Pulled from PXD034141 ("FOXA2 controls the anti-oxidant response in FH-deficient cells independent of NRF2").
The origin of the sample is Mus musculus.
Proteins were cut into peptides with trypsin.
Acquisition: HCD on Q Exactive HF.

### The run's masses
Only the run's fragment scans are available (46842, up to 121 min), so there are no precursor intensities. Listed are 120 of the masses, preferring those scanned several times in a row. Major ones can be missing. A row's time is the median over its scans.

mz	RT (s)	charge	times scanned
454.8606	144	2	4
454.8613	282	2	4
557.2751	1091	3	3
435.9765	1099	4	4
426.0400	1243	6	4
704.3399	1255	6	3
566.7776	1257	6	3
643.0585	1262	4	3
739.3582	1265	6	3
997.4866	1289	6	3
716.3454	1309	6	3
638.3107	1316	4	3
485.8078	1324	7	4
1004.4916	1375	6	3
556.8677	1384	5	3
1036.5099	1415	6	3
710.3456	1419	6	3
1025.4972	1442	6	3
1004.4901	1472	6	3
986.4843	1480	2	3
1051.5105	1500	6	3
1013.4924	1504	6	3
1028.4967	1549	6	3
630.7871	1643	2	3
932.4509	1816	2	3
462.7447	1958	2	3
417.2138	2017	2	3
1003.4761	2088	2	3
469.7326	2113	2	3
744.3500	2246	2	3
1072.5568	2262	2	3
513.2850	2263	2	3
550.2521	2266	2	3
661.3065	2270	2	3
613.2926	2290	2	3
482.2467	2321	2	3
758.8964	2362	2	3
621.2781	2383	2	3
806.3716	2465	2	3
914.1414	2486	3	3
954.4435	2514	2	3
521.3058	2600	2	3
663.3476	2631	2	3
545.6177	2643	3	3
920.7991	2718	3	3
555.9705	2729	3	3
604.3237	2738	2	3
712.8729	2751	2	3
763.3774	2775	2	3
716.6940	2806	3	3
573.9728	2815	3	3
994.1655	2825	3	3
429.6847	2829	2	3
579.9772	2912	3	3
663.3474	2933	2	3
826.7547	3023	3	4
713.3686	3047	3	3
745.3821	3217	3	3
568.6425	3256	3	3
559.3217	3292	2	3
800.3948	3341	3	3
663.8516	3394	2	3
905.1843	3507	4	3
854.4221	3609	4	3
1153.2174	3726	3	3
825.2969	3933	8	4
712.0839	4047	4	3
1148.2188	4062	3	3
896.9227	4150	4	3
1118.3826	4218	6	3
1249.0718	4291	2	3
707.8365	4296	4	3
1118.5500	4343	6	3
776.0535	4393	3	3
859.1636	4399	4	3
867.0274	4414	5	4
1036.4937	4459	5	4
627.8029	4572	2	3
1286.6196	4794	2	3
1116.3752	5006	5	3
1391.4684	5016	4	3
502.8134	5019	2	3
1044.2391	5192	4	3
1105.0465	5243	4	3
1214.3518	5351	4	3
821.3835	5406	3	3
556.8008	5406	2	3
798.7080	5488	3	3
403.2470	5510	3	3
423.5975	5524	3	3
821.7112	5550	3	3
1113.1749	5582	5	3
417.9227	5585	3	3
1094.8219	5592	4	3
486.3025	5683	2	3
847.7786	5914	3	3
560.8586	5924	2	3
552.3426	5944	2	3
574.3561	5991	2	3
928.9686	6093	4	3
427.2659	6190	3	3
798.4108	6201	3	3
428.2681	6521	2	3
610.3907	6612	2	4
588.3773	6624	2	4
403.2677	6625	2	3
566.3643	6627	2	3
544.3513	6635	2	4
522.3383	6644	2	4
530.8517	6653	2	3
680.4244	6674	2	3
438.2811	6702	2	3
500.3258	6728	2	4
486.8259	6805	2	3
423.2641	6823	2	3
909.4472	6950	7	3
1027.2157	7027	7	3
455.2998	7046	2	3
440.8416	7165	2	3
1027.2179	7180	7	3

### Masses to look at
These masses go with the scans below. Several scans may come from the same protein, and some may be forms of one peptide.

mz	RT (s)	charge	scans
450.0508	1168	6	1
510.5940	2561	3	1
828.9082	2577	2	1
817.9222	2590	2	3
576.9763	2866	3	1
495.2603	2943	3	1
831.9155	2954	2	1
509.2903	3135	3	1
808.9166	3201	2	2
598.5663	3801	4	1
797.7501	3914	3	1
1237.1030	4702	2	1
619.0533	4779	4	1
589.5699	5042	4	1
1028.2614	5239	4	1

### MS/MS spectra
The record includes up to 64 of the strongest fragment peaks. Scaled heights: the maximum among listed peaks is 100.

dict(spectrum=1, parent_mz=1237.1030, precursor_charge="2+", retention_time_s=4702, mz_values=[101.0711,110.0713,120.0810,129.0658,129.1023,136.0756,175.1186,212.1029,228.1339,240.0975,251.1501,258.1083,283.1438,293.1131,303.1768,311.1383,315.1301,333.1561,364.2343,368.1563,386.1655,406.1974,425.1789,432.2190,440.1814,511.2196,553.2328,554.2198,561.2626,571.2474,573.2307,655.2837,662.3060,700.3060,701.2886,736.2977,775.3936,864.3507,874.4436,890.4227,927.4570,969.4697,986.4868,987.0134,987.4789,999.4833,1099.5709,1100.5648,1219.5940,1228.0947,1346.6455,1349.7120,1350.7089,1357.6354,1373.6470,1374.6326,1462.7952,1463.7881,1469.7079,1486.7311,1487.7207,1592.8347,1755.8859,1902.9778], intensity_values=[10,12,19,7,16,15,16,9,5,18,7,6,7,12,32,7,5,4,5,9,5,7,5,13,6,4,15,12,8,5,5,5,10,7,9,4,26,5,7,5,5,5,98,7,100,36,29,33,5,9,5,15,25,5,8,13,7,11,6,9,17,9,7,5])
Candidate sequences: {"EQQNAFYEILHLPN(deam)LTEEQR": "90%"}
Source protein: Immunoglobulin G-binding protein A (spa, P38507, Staphylococcus aureus), a common contaminant
Fragment annotation: Q immonium at 101.07; H immonium at 110.07; F immonium at 120.08; Y immonium at 136.08; y1+ at 175.12; b2-H2O+ at 240.10; int. LH at 251.15; b2+ at 258.11; int. FY-CO at 283.14; int. YE at 293.11; y2+ at 303.18; int. FY at 311.14; int. NAF at 333.16; int. ILH at 364.23; b3-H2O+ at 368.16; b3+ at 386.17; int. YEI at 406.20; y3+ at 432.22; int. FYE at 440.18; int. AFYE at 511.22; b5-H2O+ at 553.23; b5-NH3+ at 554.22; y4+ at 561.26; b5+ at 571.25; y5+ at 662.31; b6-H2O+ at 700.31; b6-NH3+ at 701.29; y6+ at 775.39; b7-NH3+ at 864.35; y7+ at 890.42; y8-H2O+ at 969.47; y8+ at 987.48; y9+ at 1100.56; y10-H2O+ at 1219.59; p-H2O++ at 1228.09; y11+ at 1350.71; b11+ at 1373.65; y12+ at 1463.79; b12-NH3+ at 1469.71; b12+ at 1486.73; y13+ at 1592.83; y14+ at 1755.89; y15+ at 1902.98

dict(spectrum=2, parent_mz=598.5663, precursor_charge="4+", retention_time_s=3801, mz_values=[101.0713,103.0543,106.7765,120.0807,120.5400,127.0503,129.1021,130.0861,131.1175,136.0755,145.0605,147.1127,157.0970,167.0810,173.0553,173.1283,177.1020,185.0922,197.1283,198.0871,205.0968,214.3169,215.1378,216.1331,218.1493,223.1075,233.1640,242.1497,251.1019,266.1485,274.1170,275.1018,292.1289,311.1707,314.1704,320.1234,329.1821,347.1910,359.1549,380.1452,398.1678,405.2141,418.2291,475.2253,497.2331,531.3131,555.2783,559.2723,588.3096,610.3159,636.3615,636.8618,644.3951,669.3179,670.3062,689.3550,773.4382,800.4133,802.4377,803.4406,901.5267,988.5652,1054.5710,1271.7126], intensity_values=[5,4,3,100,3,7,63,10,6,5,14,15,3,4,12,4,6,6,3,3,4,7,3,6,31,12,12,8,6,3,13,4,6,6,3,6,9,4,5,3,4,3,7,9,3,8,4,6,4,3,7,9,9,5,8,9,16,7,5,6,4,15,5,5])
Candidate sequences: {"N(deam)GFIQSLKDDPSVSKEILAEAK isolated at M+1": "90%"}
Source protein: Immunoglobulin G-binding protein A (spa, P38507, Staphylococcus aureus), a common contaminant
Fragment annotation: Q immonium at 101.07; F immonium at 120.08; y1-H2O+ at 129.10; y1-NH3+ at 130.09; a2+ at 145.06; y1+ at 147.11; int. PS-CO at 157.10; int. PS-H2O at 167.08; b2+ at 173.06; int. GF-CO at 177.10; int. PS at 185.09; int. GF at 205.10; int. SK at 216.13; y2+ at 218.15; int. IQ at 242.15; a3+ at 292.13; int. LAE at 314.17; b3+ at 320.12; y3-H2O+ at 329.18; y3+ at 347.19; int. KDD at 359.15; y4+ at 418.23; y5+ at 531.31; y12++ at 636.36; y12++ isotope at 636.86; y6+ at 644.40; y7+ at 773.44; y8+ at 901.53; y9+ at 988.57; y12+ at 1271.71

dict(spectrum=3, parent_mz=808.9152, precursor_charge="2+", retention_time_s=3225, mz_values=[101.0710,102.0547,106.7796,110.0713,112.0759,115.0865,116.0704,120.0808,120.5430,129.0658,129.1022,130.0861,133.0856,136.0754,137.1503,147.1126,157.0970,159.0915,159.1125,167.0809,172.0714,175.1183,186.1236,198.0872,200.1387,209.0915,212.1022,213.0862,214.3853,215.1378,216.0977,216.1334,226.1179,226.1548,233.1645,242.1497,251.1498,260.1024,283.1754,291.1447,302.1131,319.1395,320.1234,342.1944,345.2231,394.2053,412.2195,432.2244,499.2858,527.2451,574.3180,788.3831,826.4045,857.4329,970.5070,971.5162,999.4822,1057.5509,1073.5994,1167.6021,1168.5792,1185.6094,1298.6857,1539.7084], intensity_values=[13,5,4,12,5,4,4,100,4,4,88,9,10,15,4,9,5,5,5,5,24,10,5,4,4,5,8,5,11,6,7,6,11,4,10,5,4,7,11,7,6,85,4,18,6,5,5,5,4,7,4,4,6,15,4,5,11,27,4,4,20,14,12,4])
Candidate sequences: {"NGFIQSLKDDPSVS(-h2o)K": "50%", "NGFIQSLKDDPS(-h2o)VSK": "20%", "NGFIQSLKD(-h2o)DPSVSK": "10%", "NGFIQSLKDD(-h2o)PSVSK": "10%"}
The fragments leave the site open.
Source protein: Immunoglobulin G-binding protein A (spa, P38507, Staphylococcus aureus), a common contaminant
Fragment annotation for the leading candidate: Q immonium at 101.07; F immonium at 120.08; y1-H2O+ at 129.10; y1-NH3+ at 130.09; y1+ at 147.11; b2+ at 172.07; int. QS-H2O at 198.09; int. DP at 213.09; int. QS at 216.10; y2+ at 216.13; int. IQ at 242.15; a3+ at 291.14; b3-NH3+ at 302.11; b3+ at 319.14; b4+ at 432.22; y5+ at 499.29; y8+ at 857.43; y10+ at 1057.55; y11-H2O+ at 1167.60; y11-NH3+ at 1168.58; y11+ at 1185.61; y12+ at 1298.69

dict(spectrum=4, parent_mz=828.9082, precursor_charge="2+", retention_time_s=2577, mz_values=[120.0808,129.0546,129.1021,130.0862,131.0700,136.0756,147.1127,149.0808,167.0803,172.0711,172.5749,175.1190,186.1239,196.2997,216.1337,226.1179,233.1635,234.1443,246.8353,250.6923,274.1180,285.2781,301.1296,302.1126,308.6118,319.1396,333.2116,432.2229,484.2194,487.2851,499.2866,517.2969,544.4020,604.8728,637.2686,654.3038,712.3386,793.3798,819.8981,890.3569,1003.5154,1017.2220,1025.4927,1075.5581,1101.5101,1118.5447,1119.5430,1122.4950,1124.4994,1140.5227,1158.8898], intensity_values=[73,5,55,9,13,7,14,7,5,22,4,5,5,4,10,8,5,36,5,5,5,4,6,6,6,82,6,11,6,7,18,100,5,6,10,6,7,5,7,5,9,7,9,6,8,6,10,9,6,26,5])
Candidate sequences: {"NGFIQSLKDDPSVSK plus a sodium ion in place of a proton (+21.982 Da), site not determined": "90%"}
Source protein: Immunoglobulin G-binding protein A (spa, P38507, Staphylococcus aureus), a common contaminant
Fragment annotation: F immonium at 120.08; y1-H2O+ at 129.10; y1-NH3+ at 130.09; y1+ at 147.11; b2+ at 172.07; y2-H2O+ at 216.13; y2+ at 234.14; b3-H2O+ at 301.13; b3-NH3+ at 302.11; b3+ at 319.14; y3+ at 333.21; b4+ at 432.22; y5-H2O+ at 499.29; y5+ at 517.30; y6+ at 654.30; b13++ at 712.34; p-H2O++ at 819.90; b9+ at 1003.52; b10+ at 1140.52

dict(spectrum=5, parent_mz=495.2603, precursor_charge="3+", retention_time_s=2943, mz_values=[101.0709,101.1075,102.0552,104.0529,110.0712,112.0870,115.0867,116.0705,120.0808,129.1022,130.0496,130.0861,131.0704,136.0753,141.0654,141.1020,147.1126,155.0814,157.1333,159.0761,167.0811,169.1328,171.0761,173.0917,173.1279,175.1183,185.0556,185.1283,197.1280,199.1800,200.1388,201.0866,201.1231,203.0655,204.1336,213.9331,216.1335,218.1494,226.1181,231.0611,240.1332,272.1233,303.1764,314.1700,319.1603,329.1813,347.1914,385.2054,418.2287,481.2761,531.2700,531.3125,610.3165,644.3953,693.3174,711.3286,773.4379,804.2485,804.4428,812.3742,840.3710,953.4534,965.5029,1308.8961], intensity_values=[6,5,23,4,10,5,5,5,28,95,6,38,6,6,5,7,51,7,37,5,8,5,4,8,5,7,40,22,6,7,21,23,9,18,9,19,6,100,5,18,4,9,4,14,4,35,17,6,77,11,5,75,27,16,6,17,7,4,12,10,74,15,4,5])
Candidate sequences: {"DDPS(-h2o)VSKEILAEAK": "40%", "DDPSVS(-h2o)KEILAEAK": "40%"}
The fragments leave the site open.
Source protein: Immunoglobulin G-binding protein A (spa, P38507, Staphylococcus aureus), a common contaminant, if the peptide is right
Fragment annotation for the leading candidate: K immonium at 101.11; E immonium at 102.06; y1-H2O+ at 129.10; y1-NH3+ at 130.09; y1+ at 147.11; int. LA-CO at 157.13; int. PS(-h2o) at 167.08; int. AE-CO at 173.09; int. LA at 185.13; y2-H2O+ at 200.14; int. AE at 201.09; y2-NH3+ at 201.12; a2+ at 203.07; int. SK at 216.13; y2+ at 218.15; b2+ at 231.06; int. AEA at 272.12; int. LAE at 314.17; y3-H2O+ at 329.18; y3+ at 347.19; int. LAEA at 385.21; y4+ at 418.23; int. PS(-h2o)VSK at 481.28; y5+ at 531.31; int. PS(-h2o)VSKE at 610.32; y6+ at 644.40; b7-H2O+ at 693.32; b7+ at 711.33; y7+ at 773.44; a8+ at 812.37; b8+ at 840.37; b9+ at 953.45

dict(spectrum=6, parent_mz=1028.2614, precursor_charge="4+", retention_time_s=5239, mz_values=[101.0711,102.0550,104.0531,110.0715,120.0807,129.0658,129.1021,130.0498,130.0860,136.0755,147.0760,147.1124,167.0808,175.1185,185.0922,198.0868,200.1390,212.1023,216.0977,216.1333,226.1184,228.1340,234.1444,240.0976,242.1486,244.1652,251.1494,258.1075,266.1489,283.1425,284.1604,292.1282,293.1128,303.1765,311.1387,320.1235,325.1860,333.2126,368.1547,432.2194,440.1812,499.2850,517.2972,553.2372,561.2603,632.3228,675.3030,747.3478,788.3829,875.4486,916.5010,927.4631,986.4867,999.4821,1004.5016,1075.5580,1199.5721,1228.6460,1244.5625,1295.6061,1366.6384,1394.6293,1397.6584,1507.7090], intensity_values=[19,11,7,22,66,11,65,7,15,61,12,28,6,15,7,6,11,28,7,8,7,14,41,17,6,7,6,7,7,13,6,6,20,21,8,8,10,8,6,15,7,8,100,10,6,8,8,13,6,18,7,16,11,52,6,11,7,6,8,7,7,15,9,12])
Candidate sequences: {"EQQNAFYEILHLPNLTEEQRNGFIQSLKDDPSVSK with a sodium ion in place of a proton (+21.982 Da); the site is not settled": "40%"}
Source protein: Immunoglobulin G-binding protein A (spa, P38507, Staphylococcus aureus), a common contaminant, if the peptide is right
Fragment annotation: Q immonium at 101.07; a1+ at 102.06; H immonium at 110.07; F immonium at 120.08; y1-H2O+ at 129.10; y1-NH3+ at 130.09; Y immonium at 136.08; y1+ at 147.11; int. PS-H2O at 167.08; int. PS at 185.09; int. QS-H2O at 198.09; int. NL-CO at 200.14; int. PN at 212.10; int. QS at 216.10; y2-H2O+ at 216.13; int. NL at 228.13; y2+ at 234.14; b2-H2O+ at 240.10; int. IQ at 242.15; int. LH at 251.15; b2+ at 258.11; int. PSV-H2O at 266.15; int. FY-CO at 283.14; int. PSV at 284.16; int. FY at 311.14; int. LPN at 325.19; y3+ at 333.21; b3-H2O+ at 368.15; int. NGFI at 432.22; y5-H2O+ at 499.29; y5+ at 517.30; b5-H2O+ at 553.24; y6+ at 632.32; y7+ at 747.35; y8+ at 875.45; y10+ at 1075.56; b21++ at 1295.61; b23++ at 1397.66

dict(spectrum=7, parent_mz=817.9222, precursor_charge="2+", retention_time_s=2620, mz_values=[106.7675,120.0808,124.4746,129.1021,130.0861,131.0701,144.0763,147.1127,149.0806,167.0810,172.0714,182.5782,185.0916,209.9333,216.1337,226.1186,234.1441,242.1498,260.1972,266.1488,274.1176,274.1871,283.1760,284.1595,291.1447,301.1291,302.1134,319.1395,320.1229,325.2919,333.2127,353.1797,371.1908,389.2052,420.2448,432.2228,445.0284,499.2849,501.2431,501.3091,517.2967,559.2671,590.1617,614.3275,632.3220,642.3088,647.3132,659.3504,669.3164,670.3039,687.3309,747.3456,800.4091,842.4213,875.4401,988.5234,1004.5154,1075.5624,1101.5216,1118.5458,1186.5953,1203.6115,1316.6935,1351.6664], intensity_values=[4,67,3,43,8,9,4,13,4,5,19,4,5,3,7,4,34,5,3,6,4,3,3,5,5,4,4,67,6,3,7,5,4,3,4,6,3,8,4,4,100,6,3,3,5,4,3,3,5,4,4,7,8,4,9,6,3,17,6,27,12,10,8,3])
Compared with scan 4, the neutral mass is about 21.97 Da lighter. Recurring here: scan 4's b2+, b3+, b4+, y1+, y2+, y3+ and y5+. Moved by the same mass: that scan's b10+ to 1118.55, y6+ to 632.32.
Candidate sequences: {"NGFIQSLKDDPSVSK": "99%"}
Source protein: Immunoglobulin G-binding protein A (spa, P38507, Staphylococcus aureus), a common contaminant
Fragment annotation: F immonium at 120.08; y1-H2O+ at 129.10; y1-NH3+ at 130.09; a2+ at 144.08; y1+ at 147.11; int. PS-H2O at 167.08; b2+ at 172.07; int. PS at 185.09; y2-H2O+ at 216.13; y2+ at 234.14; int. IQ at 242.15; int. PSV-H2O at 266.15; int. PSV at 284.16; a3+ at 291.14; b3-H2O+ at 301.13; b3-NH3+ at 302.11; b3+ at 319.14; y3+ at 333.21; int. PSVS at 371.19; y4+ at 420.24; b4+ at 432.22; y5-H2O+ at 499.28; y5+ at 517.30; y6+ at 632.32; b6+ at 647.31; y7+ at 747.35; y8+ at 875.44; y9+ at 988.52; y10+ at 1075.56; b10-NH3+ at 1101.52; b10+ at 1118.55; y11-NH3+ at 1186.60; y11+ at 1203.61; y12+ at 1316.69

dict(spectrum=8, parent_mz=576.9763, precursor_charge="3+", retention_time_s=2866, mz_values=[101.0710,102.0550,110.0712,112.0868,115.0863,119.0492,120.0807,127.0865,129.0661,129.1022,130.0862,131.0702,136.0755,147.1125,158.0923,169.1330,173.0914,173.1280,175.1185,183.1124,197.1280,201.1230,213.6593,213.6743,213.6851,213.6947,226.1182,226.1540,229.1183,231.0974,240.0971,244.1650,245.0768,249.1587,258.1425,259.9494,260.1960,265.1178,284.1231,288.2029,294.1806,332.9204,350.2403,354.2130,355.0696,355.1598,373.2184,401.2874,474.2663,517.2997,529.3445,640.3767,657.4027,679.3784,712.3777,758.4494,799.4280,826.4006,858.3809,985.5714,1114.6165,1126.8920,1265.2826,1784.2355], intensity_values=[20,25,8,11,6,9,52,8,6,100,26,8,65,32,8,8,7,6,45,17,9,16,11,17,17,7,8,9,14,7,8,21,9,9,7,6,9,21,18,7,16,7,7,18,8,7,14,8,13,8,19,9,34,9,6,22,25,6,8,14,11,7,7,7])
Candidate sequences: {"LDEEKENLTQQLLR": "99%"}
Source protein: Pleckstrin homology-like domain family B member 2 (Phldb2, Q8K1N2)
Fragment annotation: Q immonium at 101.07; E immonium at 102.06; R-NH3 immonium at 112.09; y1-NH3+ at 158.09; y1+ at 175.12; a2+ at 201.12; b2+ at 229.12; y2+ at 288.20; y3+ at 401.29; y4+ at 529.34; y5-NH3+ at 640.38; y5+ at 657.40; y6+ at 758.45; b7+ at 858.38; y8+ at 985.57; y9+ at 1114.62

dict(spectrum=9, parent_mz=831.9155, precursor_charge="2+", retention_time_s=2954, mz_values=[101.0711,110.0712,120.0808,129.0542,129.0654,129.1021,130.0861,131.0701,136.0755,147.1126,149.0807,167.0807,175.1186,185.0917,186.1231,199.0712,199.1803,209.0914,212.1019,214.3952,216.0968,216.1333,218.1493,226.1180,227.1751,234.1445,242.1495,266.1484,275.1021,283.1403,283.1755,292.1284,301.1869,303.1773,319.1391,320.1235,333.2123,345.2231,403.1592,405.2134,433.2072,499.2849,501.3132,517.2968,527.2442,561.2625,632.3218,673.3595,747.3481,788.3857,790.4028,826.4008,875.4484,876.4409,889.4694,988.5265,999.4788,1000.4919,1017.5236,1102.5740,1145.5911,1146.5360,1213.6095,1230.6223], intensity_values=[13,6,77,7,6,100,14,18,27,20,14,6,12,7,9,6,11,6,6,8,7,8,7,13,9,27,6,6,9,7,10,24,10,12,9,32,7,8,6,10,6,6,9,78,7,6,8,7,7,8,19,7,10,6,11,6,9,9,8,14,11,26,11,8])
Relative to scan 7, the neutral mass is about 27.99 Da heavier. Recurring here: that scan's y1+, y2+, y3+, y5+, y6+, y7+, y8+ and y9+. Moved by the same mass: that scan's b10+ to 1146.54.
Candidate sequences: {"NGFIQS(fo)LKDDPSVSK": "80%", "(fo)-NGFIQSLKDDPSVSK": "5%"}
The fragments leave the site open.
Source protein: Immunoglobulin G-binding protein A (spa, P38507, Staphylococcus aureus), a common contaminant
Fragment annotation for the leading candidate: Q immonium at 101.07; F immonium at 120.08; y1-H2O+ at 129.10; y1-NH3+ at 130.09; y1+ at 147.11; y2-H2O+ at 216.13; y2+ at 234.14; b3+ at 319.14; y3+ at 333.21; y5-H2O+ at 499.28; y5+ at 517.30; y6+ at 632.32; y7+ at 747.35; b7+ at 788.39; y8+ at 875.45; y9+ at 988.53; b10+ at 1146.54; y11-H2O+ at 1213.61

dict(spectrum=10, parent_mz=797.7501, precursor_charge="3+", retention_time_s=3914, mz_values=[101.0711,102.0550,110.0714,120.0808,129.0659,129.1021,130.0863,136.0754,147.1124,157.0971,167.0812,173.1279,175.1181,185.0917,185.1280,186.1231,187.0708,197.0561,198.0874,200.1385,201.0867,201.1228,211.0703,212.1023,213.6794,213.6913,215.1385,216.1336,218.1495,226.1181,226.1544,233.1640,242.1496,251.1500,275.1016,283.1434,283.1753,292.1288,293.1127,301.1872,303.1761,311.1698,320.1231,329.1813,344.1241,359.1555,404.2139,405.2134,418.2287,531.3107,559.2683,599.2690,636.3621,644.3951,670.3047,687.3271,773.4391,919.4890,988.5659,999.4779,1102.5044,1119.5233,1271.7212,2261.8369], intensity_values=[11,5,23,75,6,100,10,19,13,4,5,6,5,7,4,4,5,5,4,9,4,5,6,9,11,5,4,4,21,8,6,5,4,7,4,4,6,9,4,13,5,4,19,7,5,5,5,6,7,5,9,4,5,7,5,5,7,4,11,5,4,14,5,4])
Candidate sequences: {"N(deam)GFIQSLKDDPSVSKEILAEAK isolated at M+1": "90%"}
Source protein: Immunoglobulin G-binding protein A (spa, P38507, Staphylococcus aureus), a common contaminant
Fragment annotation: Q immonium at 101.07; E immonium at 102.06; F immonium at 120.08; y1-H2O+ at 129.10; y1-NH3+ at 130.09; y1+ at 147.11; y2-H2O+ at 200.14; y2-NH3+ at 201.12; y2+ at 218.15; a3+ at 292.13; b3+ at 320.12; y3-H2O+ at 329.18; int. KDD at 359.16; y4+ at 418.23; y5+ at 531.31; y12++ at 636.36; y6+ at 644.40; y7+ at 773.44; y9+ at 988.57; b10-NH3+ at 1102.50; b10+ at 1119.52; y12+ at 1271.72

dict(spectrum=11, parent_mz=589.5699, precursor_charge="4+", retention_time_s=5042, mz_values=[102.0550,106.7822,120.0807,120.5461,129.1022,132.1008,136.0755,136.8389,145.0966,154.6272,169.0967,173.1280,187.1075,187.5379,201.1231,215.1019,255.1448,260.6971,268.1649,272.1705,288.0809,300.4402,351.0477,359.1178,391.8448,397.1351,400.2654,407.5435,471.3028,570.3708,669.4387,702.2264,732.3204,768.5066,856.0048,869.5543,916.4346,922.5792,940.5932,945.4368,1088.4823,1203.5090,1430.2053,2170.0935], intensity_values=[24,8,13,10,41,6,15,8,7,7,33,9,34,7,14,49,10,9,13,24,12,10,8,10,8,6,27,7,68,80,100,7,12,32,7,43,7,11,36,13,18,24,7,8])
Candidate sequences: {"VDGDALMKDVEEIATVVVAKPR": "90%"}
Source protein: Protein LLP homolog (Llph, Q9D945)
Fragment annotation: E immonium at 102.06; int. TV-CO at 173.13; a2+ at 187.11; int. TV at 201.12; b2+ at 215.10; y2-NH3+ at 255.14; y2+ at 272.17; int. DGD at 288.08; int. DGDA at 359.12; y3+ at 400.27; y4+ at 471.30; y5+ at 570.37; y6+ at 669.44; y7+ at 768.51; y8+ at 869.55; y9-H2O+ at 922.58; y9+ at 940.59; b9+ at 945.44

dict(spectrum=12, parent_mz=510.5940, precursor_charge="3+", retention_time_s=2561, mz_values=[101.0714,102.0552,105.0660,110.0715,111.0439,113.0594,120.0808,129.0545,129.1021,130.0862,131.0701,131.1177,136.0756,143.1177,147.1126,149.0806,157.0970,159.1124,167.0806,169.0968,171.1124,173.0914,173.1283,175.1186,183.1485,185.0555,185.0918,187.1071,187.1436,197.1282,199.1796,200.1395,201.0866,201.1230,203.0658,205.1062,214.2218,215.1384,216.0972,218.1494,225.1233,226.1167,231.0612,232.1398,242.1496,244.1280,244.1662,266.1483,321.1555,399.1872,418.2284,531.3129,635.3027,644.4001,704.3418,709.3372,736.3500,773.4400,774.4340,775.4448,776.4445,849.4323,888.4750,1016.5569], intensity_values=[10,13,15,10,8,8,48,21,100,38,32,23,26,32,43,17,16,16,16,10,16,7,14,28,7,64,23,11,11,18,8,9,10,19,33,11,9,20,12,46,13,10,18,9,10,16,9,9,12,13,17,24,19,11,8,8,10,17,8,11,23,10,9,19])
Candidate sequences: {"DDPSVSK(fo)EILAEAK": "60%", "DDPSVS(fo)KEILAEAK": "25%"}
The fragments leave the site open.
Source protein: Immunoglobulin G-binding protein A (spa, P38507, Staphylococcus aureus), a common contaminant
Fragment annotation for the leading candidate: E immonium at 102.06; y1-H2O+ at 129.10; y1-NH3+ at 130.09; y1+ at 147.11; y2-H2O+ at 200.14; y2-NH3+ at 201.12; a2+ at 203.07; y2+ at 218.15; b2+ at 231.06; int. DPSV at 399.19; y4+ at 418.23; y5+ at 531.31; y6+ at 644.40; y7+ at 773.44; y9+ at 1016.56

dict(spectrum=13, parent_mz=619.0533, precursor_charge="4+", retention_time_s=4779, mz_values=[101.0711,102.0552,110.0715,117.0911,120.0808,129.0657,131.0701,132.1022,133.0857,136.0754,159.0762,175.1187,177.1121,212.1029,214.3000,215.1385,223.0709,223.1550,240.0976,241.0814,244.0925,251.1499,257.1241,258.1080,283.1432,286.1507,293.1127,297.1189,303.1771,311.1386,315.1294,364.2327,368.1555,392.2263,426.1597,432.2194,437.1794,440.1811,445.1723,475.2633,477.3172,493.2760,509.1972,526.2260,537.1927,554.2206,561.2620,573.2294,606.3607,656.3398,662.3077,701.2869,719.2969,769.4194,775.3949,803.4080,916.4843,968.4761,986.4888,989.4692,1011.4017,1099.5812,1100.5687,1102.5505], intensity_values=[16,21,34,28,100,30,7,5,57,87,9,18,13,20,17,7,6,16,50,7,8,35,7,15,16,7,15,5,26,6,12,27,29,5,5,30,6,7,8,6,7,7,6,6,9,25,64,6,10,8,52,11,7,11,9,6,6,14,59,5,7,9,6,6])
The same neutral mass as scan 1, at another charge. A modification may sit on another residue here, which would move the fragments between the two sites. Shared peaks include scan 1's b2+, y1+, y2+, y3+, y4+, y5+ and y6+.
Candidate sequences: {"EQQN(deam)AFYEILHLPNLTEEQR": "95%"}
Source protein: Immunoglobulin G-binding protein A (spa, P38507, Staphylococcus aureus), a common contaminant
Fragment annotation: Q immonium at 101.07; a1+ at 102.06; H immonium at 110.07; F immonium at 120.08; Y immonium at 136.08; y1+ at 175.12; int. PN at 212.10; int. LT at 215.14; int. LH-CO at 223.16; b2-H2O+ at 240.10; b2-NH3+ at 241.08; int. QN(deam) at 244.09; int. LH at 251.15; int. QQ at 257.12; b2+ at 258.11; int. FY-CO at 283.14; y2-NH3+ at 286.15; int. YE at 293.11; y2+ at 303.18; int. FY at 311.14; int. QN(deam)A at 315.13; int. ILH at 364.23; b3-H2O+ at 368.16; y3+ at 432.22; int. FYE at 440.18; int. ILHL at 477.32; int. EILH at 493.28; b5-H2O+ at 554.22; y4+ at 561.26; y5+ at 662.31; b6-H2O+ at 701.29; b6+ at 719.30; y6+ at 775.39; y8-H2O+ at 968.48; y8+ at 986.49; b8+ at 1011.40; y9+ at 1099.58

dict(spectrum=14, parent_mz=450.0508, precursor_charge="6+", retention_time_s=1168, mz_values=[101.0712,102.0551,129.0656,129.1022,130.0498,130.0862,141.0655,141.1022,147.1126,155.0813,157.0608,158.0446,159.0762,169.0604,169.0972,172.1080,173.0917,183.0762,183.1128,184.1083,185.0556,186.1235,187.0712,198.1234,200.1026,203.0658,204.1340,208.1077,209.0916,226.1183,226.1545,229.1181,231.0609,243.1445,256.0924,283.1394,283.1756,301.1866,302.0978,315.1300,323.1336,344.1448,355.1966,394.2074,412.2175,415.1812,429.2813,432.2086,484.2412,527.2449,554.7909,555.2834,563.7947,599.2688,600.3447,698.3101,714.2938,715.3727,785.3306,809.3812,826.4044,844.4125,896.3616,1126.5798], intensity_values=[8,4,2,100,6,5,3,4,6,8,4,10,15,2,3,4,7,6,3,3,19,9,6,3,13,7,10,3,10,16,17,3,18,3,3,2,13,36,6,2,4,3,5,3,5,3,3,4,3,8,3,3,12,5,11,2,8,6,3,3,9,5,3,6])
Candidate sequences: {"LN(deam)DAQAPKEEDNN(deam)KPGKEDGNKPGK": "35%", "LN(deam)DAQAPKEEDN(deam)NKPGKEDGNKPGK": "30%", "LN(deam)DAQ(deam)APKEEDNNKPGKEDGNKPGK": "15%", "LN(deam)DAQAPKEEDNNKPGKEDGNKPGK isolated at M+1": "5%"}
Source protein: Immunoglobulin G-binding protein A (spa, P38507, Staphylococcus aureus), a common contaminant
Fragment annotation for the leading candidate: Q immonium at 101.07; E immonium at 102.06; y1-H2O+ at 129.10; y1-NH3+ at 130.09; y1+ at 147.11; y2-H2O+ at 186.12; y2+ at 204.13; b2+ at 229.12; y3-H2O+ at 283.18; y3+ at 301.19; int. N(deam)DA at 302.10; int. DAQ at 315.13; b3+ at 344.14; int. PKE at 355.20; int. PGKE at 412.22; b4+ at 415.18; y4+ at 429.28; int. PKEE at 484.24; int. PGKED at 527.24; y11-H2O++ at 554.79; y11-NH3++ at 555.28; y11++ at 563.79; int. PKEED at 599.27; y6+ at 600.34; y7+ at 715.37; y8-H2O+ at 826.40; y8+ at 844.41; y11+ at 1126.58

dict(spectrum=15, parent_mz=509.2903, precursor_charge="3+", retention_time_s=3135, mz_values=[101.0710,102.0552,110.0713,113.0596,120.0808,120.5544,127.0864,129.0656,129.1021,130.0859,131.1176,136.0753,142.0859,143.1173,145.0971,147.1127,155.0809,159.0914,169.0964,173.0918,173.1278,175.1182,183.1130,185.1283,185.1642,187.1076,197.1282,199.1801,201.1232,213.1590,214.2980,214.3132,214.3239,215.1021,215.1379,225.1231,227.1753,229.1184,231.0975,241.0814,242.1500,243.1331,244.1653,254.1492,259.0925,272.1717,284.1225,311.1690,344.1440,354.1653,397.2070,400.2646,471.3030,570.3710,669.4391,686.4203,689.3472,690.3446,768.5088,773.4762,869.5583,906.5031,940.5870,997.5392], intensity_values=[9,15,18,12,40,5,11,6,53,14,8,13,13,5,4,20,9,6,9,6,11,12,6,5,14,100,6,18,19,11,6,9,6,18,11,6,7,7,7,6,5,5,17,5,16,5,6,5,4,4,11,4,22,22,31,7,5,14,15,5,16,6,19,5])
Against scan 11, this peptide measures about 829.40 Da lighter. The peaks in common include scan 11's y2+, y3+, y4+, y5+, y6+, y7+, y8+ and y9+.
Candidate sequences: {"DVEEIATVVVAKPR": "99%"}
Source protein: Protein LLP homolog (Llph, Q9D945)
Fragment annotation: E immonium at 102.06; y1+ at 175.12; a2+ at 187.11; b2+ at 215.10; y2+ at 272.17; b3+ at 344.14; y3+ at 400.26; y4+ at 471.30; y5+ at 570.37; y6+ at 669.44; y7+ at 768.51; y8+ at 869.56; y9+ at 940.59

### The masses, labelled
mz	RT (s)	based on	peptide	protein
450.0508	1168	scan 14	LN(deam)DAQAPKEEDNN(deam)KPGKEDGNKPGK (modification uncertain)	spa of Staphylococcus aureus, a contaminant
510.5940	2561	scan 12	DDPSVSK(fo)EILAEAK (site uncertain)	spa of Staphylococcus aureus, a contaminant
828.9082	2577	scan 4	NGFIQSLKDDPSVSK plus a sodium ion in place of a proton (+21.982 Da), site not determined	spa of Staphylococcus aureus, a contaminant
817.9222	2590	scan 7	NGFIQSLKDDPSVSK	spa of Staphylococcus aureus, a contaminant
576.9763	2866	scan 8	LDEEKENLTQQLLR	Phldb2
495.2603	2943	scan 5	DDPS(-h2o)VSKEILAEAK (only a guess)	spa of Staphylococcus aureus, a contaminant, if the peptide is right
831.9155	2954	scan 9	NGFIQS(fo)LKDDPSVSK (site uncertain)	spa of Staphylococcus aureus, a contaminant
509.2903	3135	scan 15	DVEEIATVVVAKPR	Llph
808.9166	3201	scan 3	NGFIQSLKDDPSVS(-h2o)K (site uncertain)	spa of Staphylococcus aureus, a contaminant
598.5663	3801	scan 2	N(deam)GFIQSLKDDPSVSKEILAEAK isolated at M+1	spa of Staphylococcus aureus, a contaminant
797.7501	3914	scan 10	N(deam)GFIQSLKDDPSVSKEILAEAK isolated at M+1	spa of Staphylococcus aureus, a contaminant
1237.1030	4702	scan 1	EQQNAFYEILHLPN(deam)LTEEQR	spa of Staphylococcus aureus, a contaminant
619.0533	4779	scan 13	EQQN(deam)AFYEILHLPNLTEEQR	spa of Staphylococcus aureus, a contaminant
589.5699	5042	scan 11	VDGDALMKDVEEIATVVVAKPR	Llph
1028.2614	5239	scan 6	EQQNAFYEILHLPNLTEEQRNGFIQSLKDDPSVSK with a sodium ion in place of a proton (+21.982 Da); the site is not settled (only a guess)	spa of Staphylococcus aureus, a contaminant, if the peptide is right

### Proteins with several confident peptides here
- Scans 1, 2, 3, 4, 7, 9, 10, 12, 13 and 14: 5 peptides of Immunoglobulin G-binding protein A (spa, P38507, Staphylococcus aureus), a common contaminant. These scans cover residues 277-318 and 320-344 of its 508 residues. Scans 5 and 6 may belong here too.
- Scans 11 and 15: 2 peptides of Protein LLP homolog (Llph, Q9D945). These scans cover residues 35-56 of its 130 residues.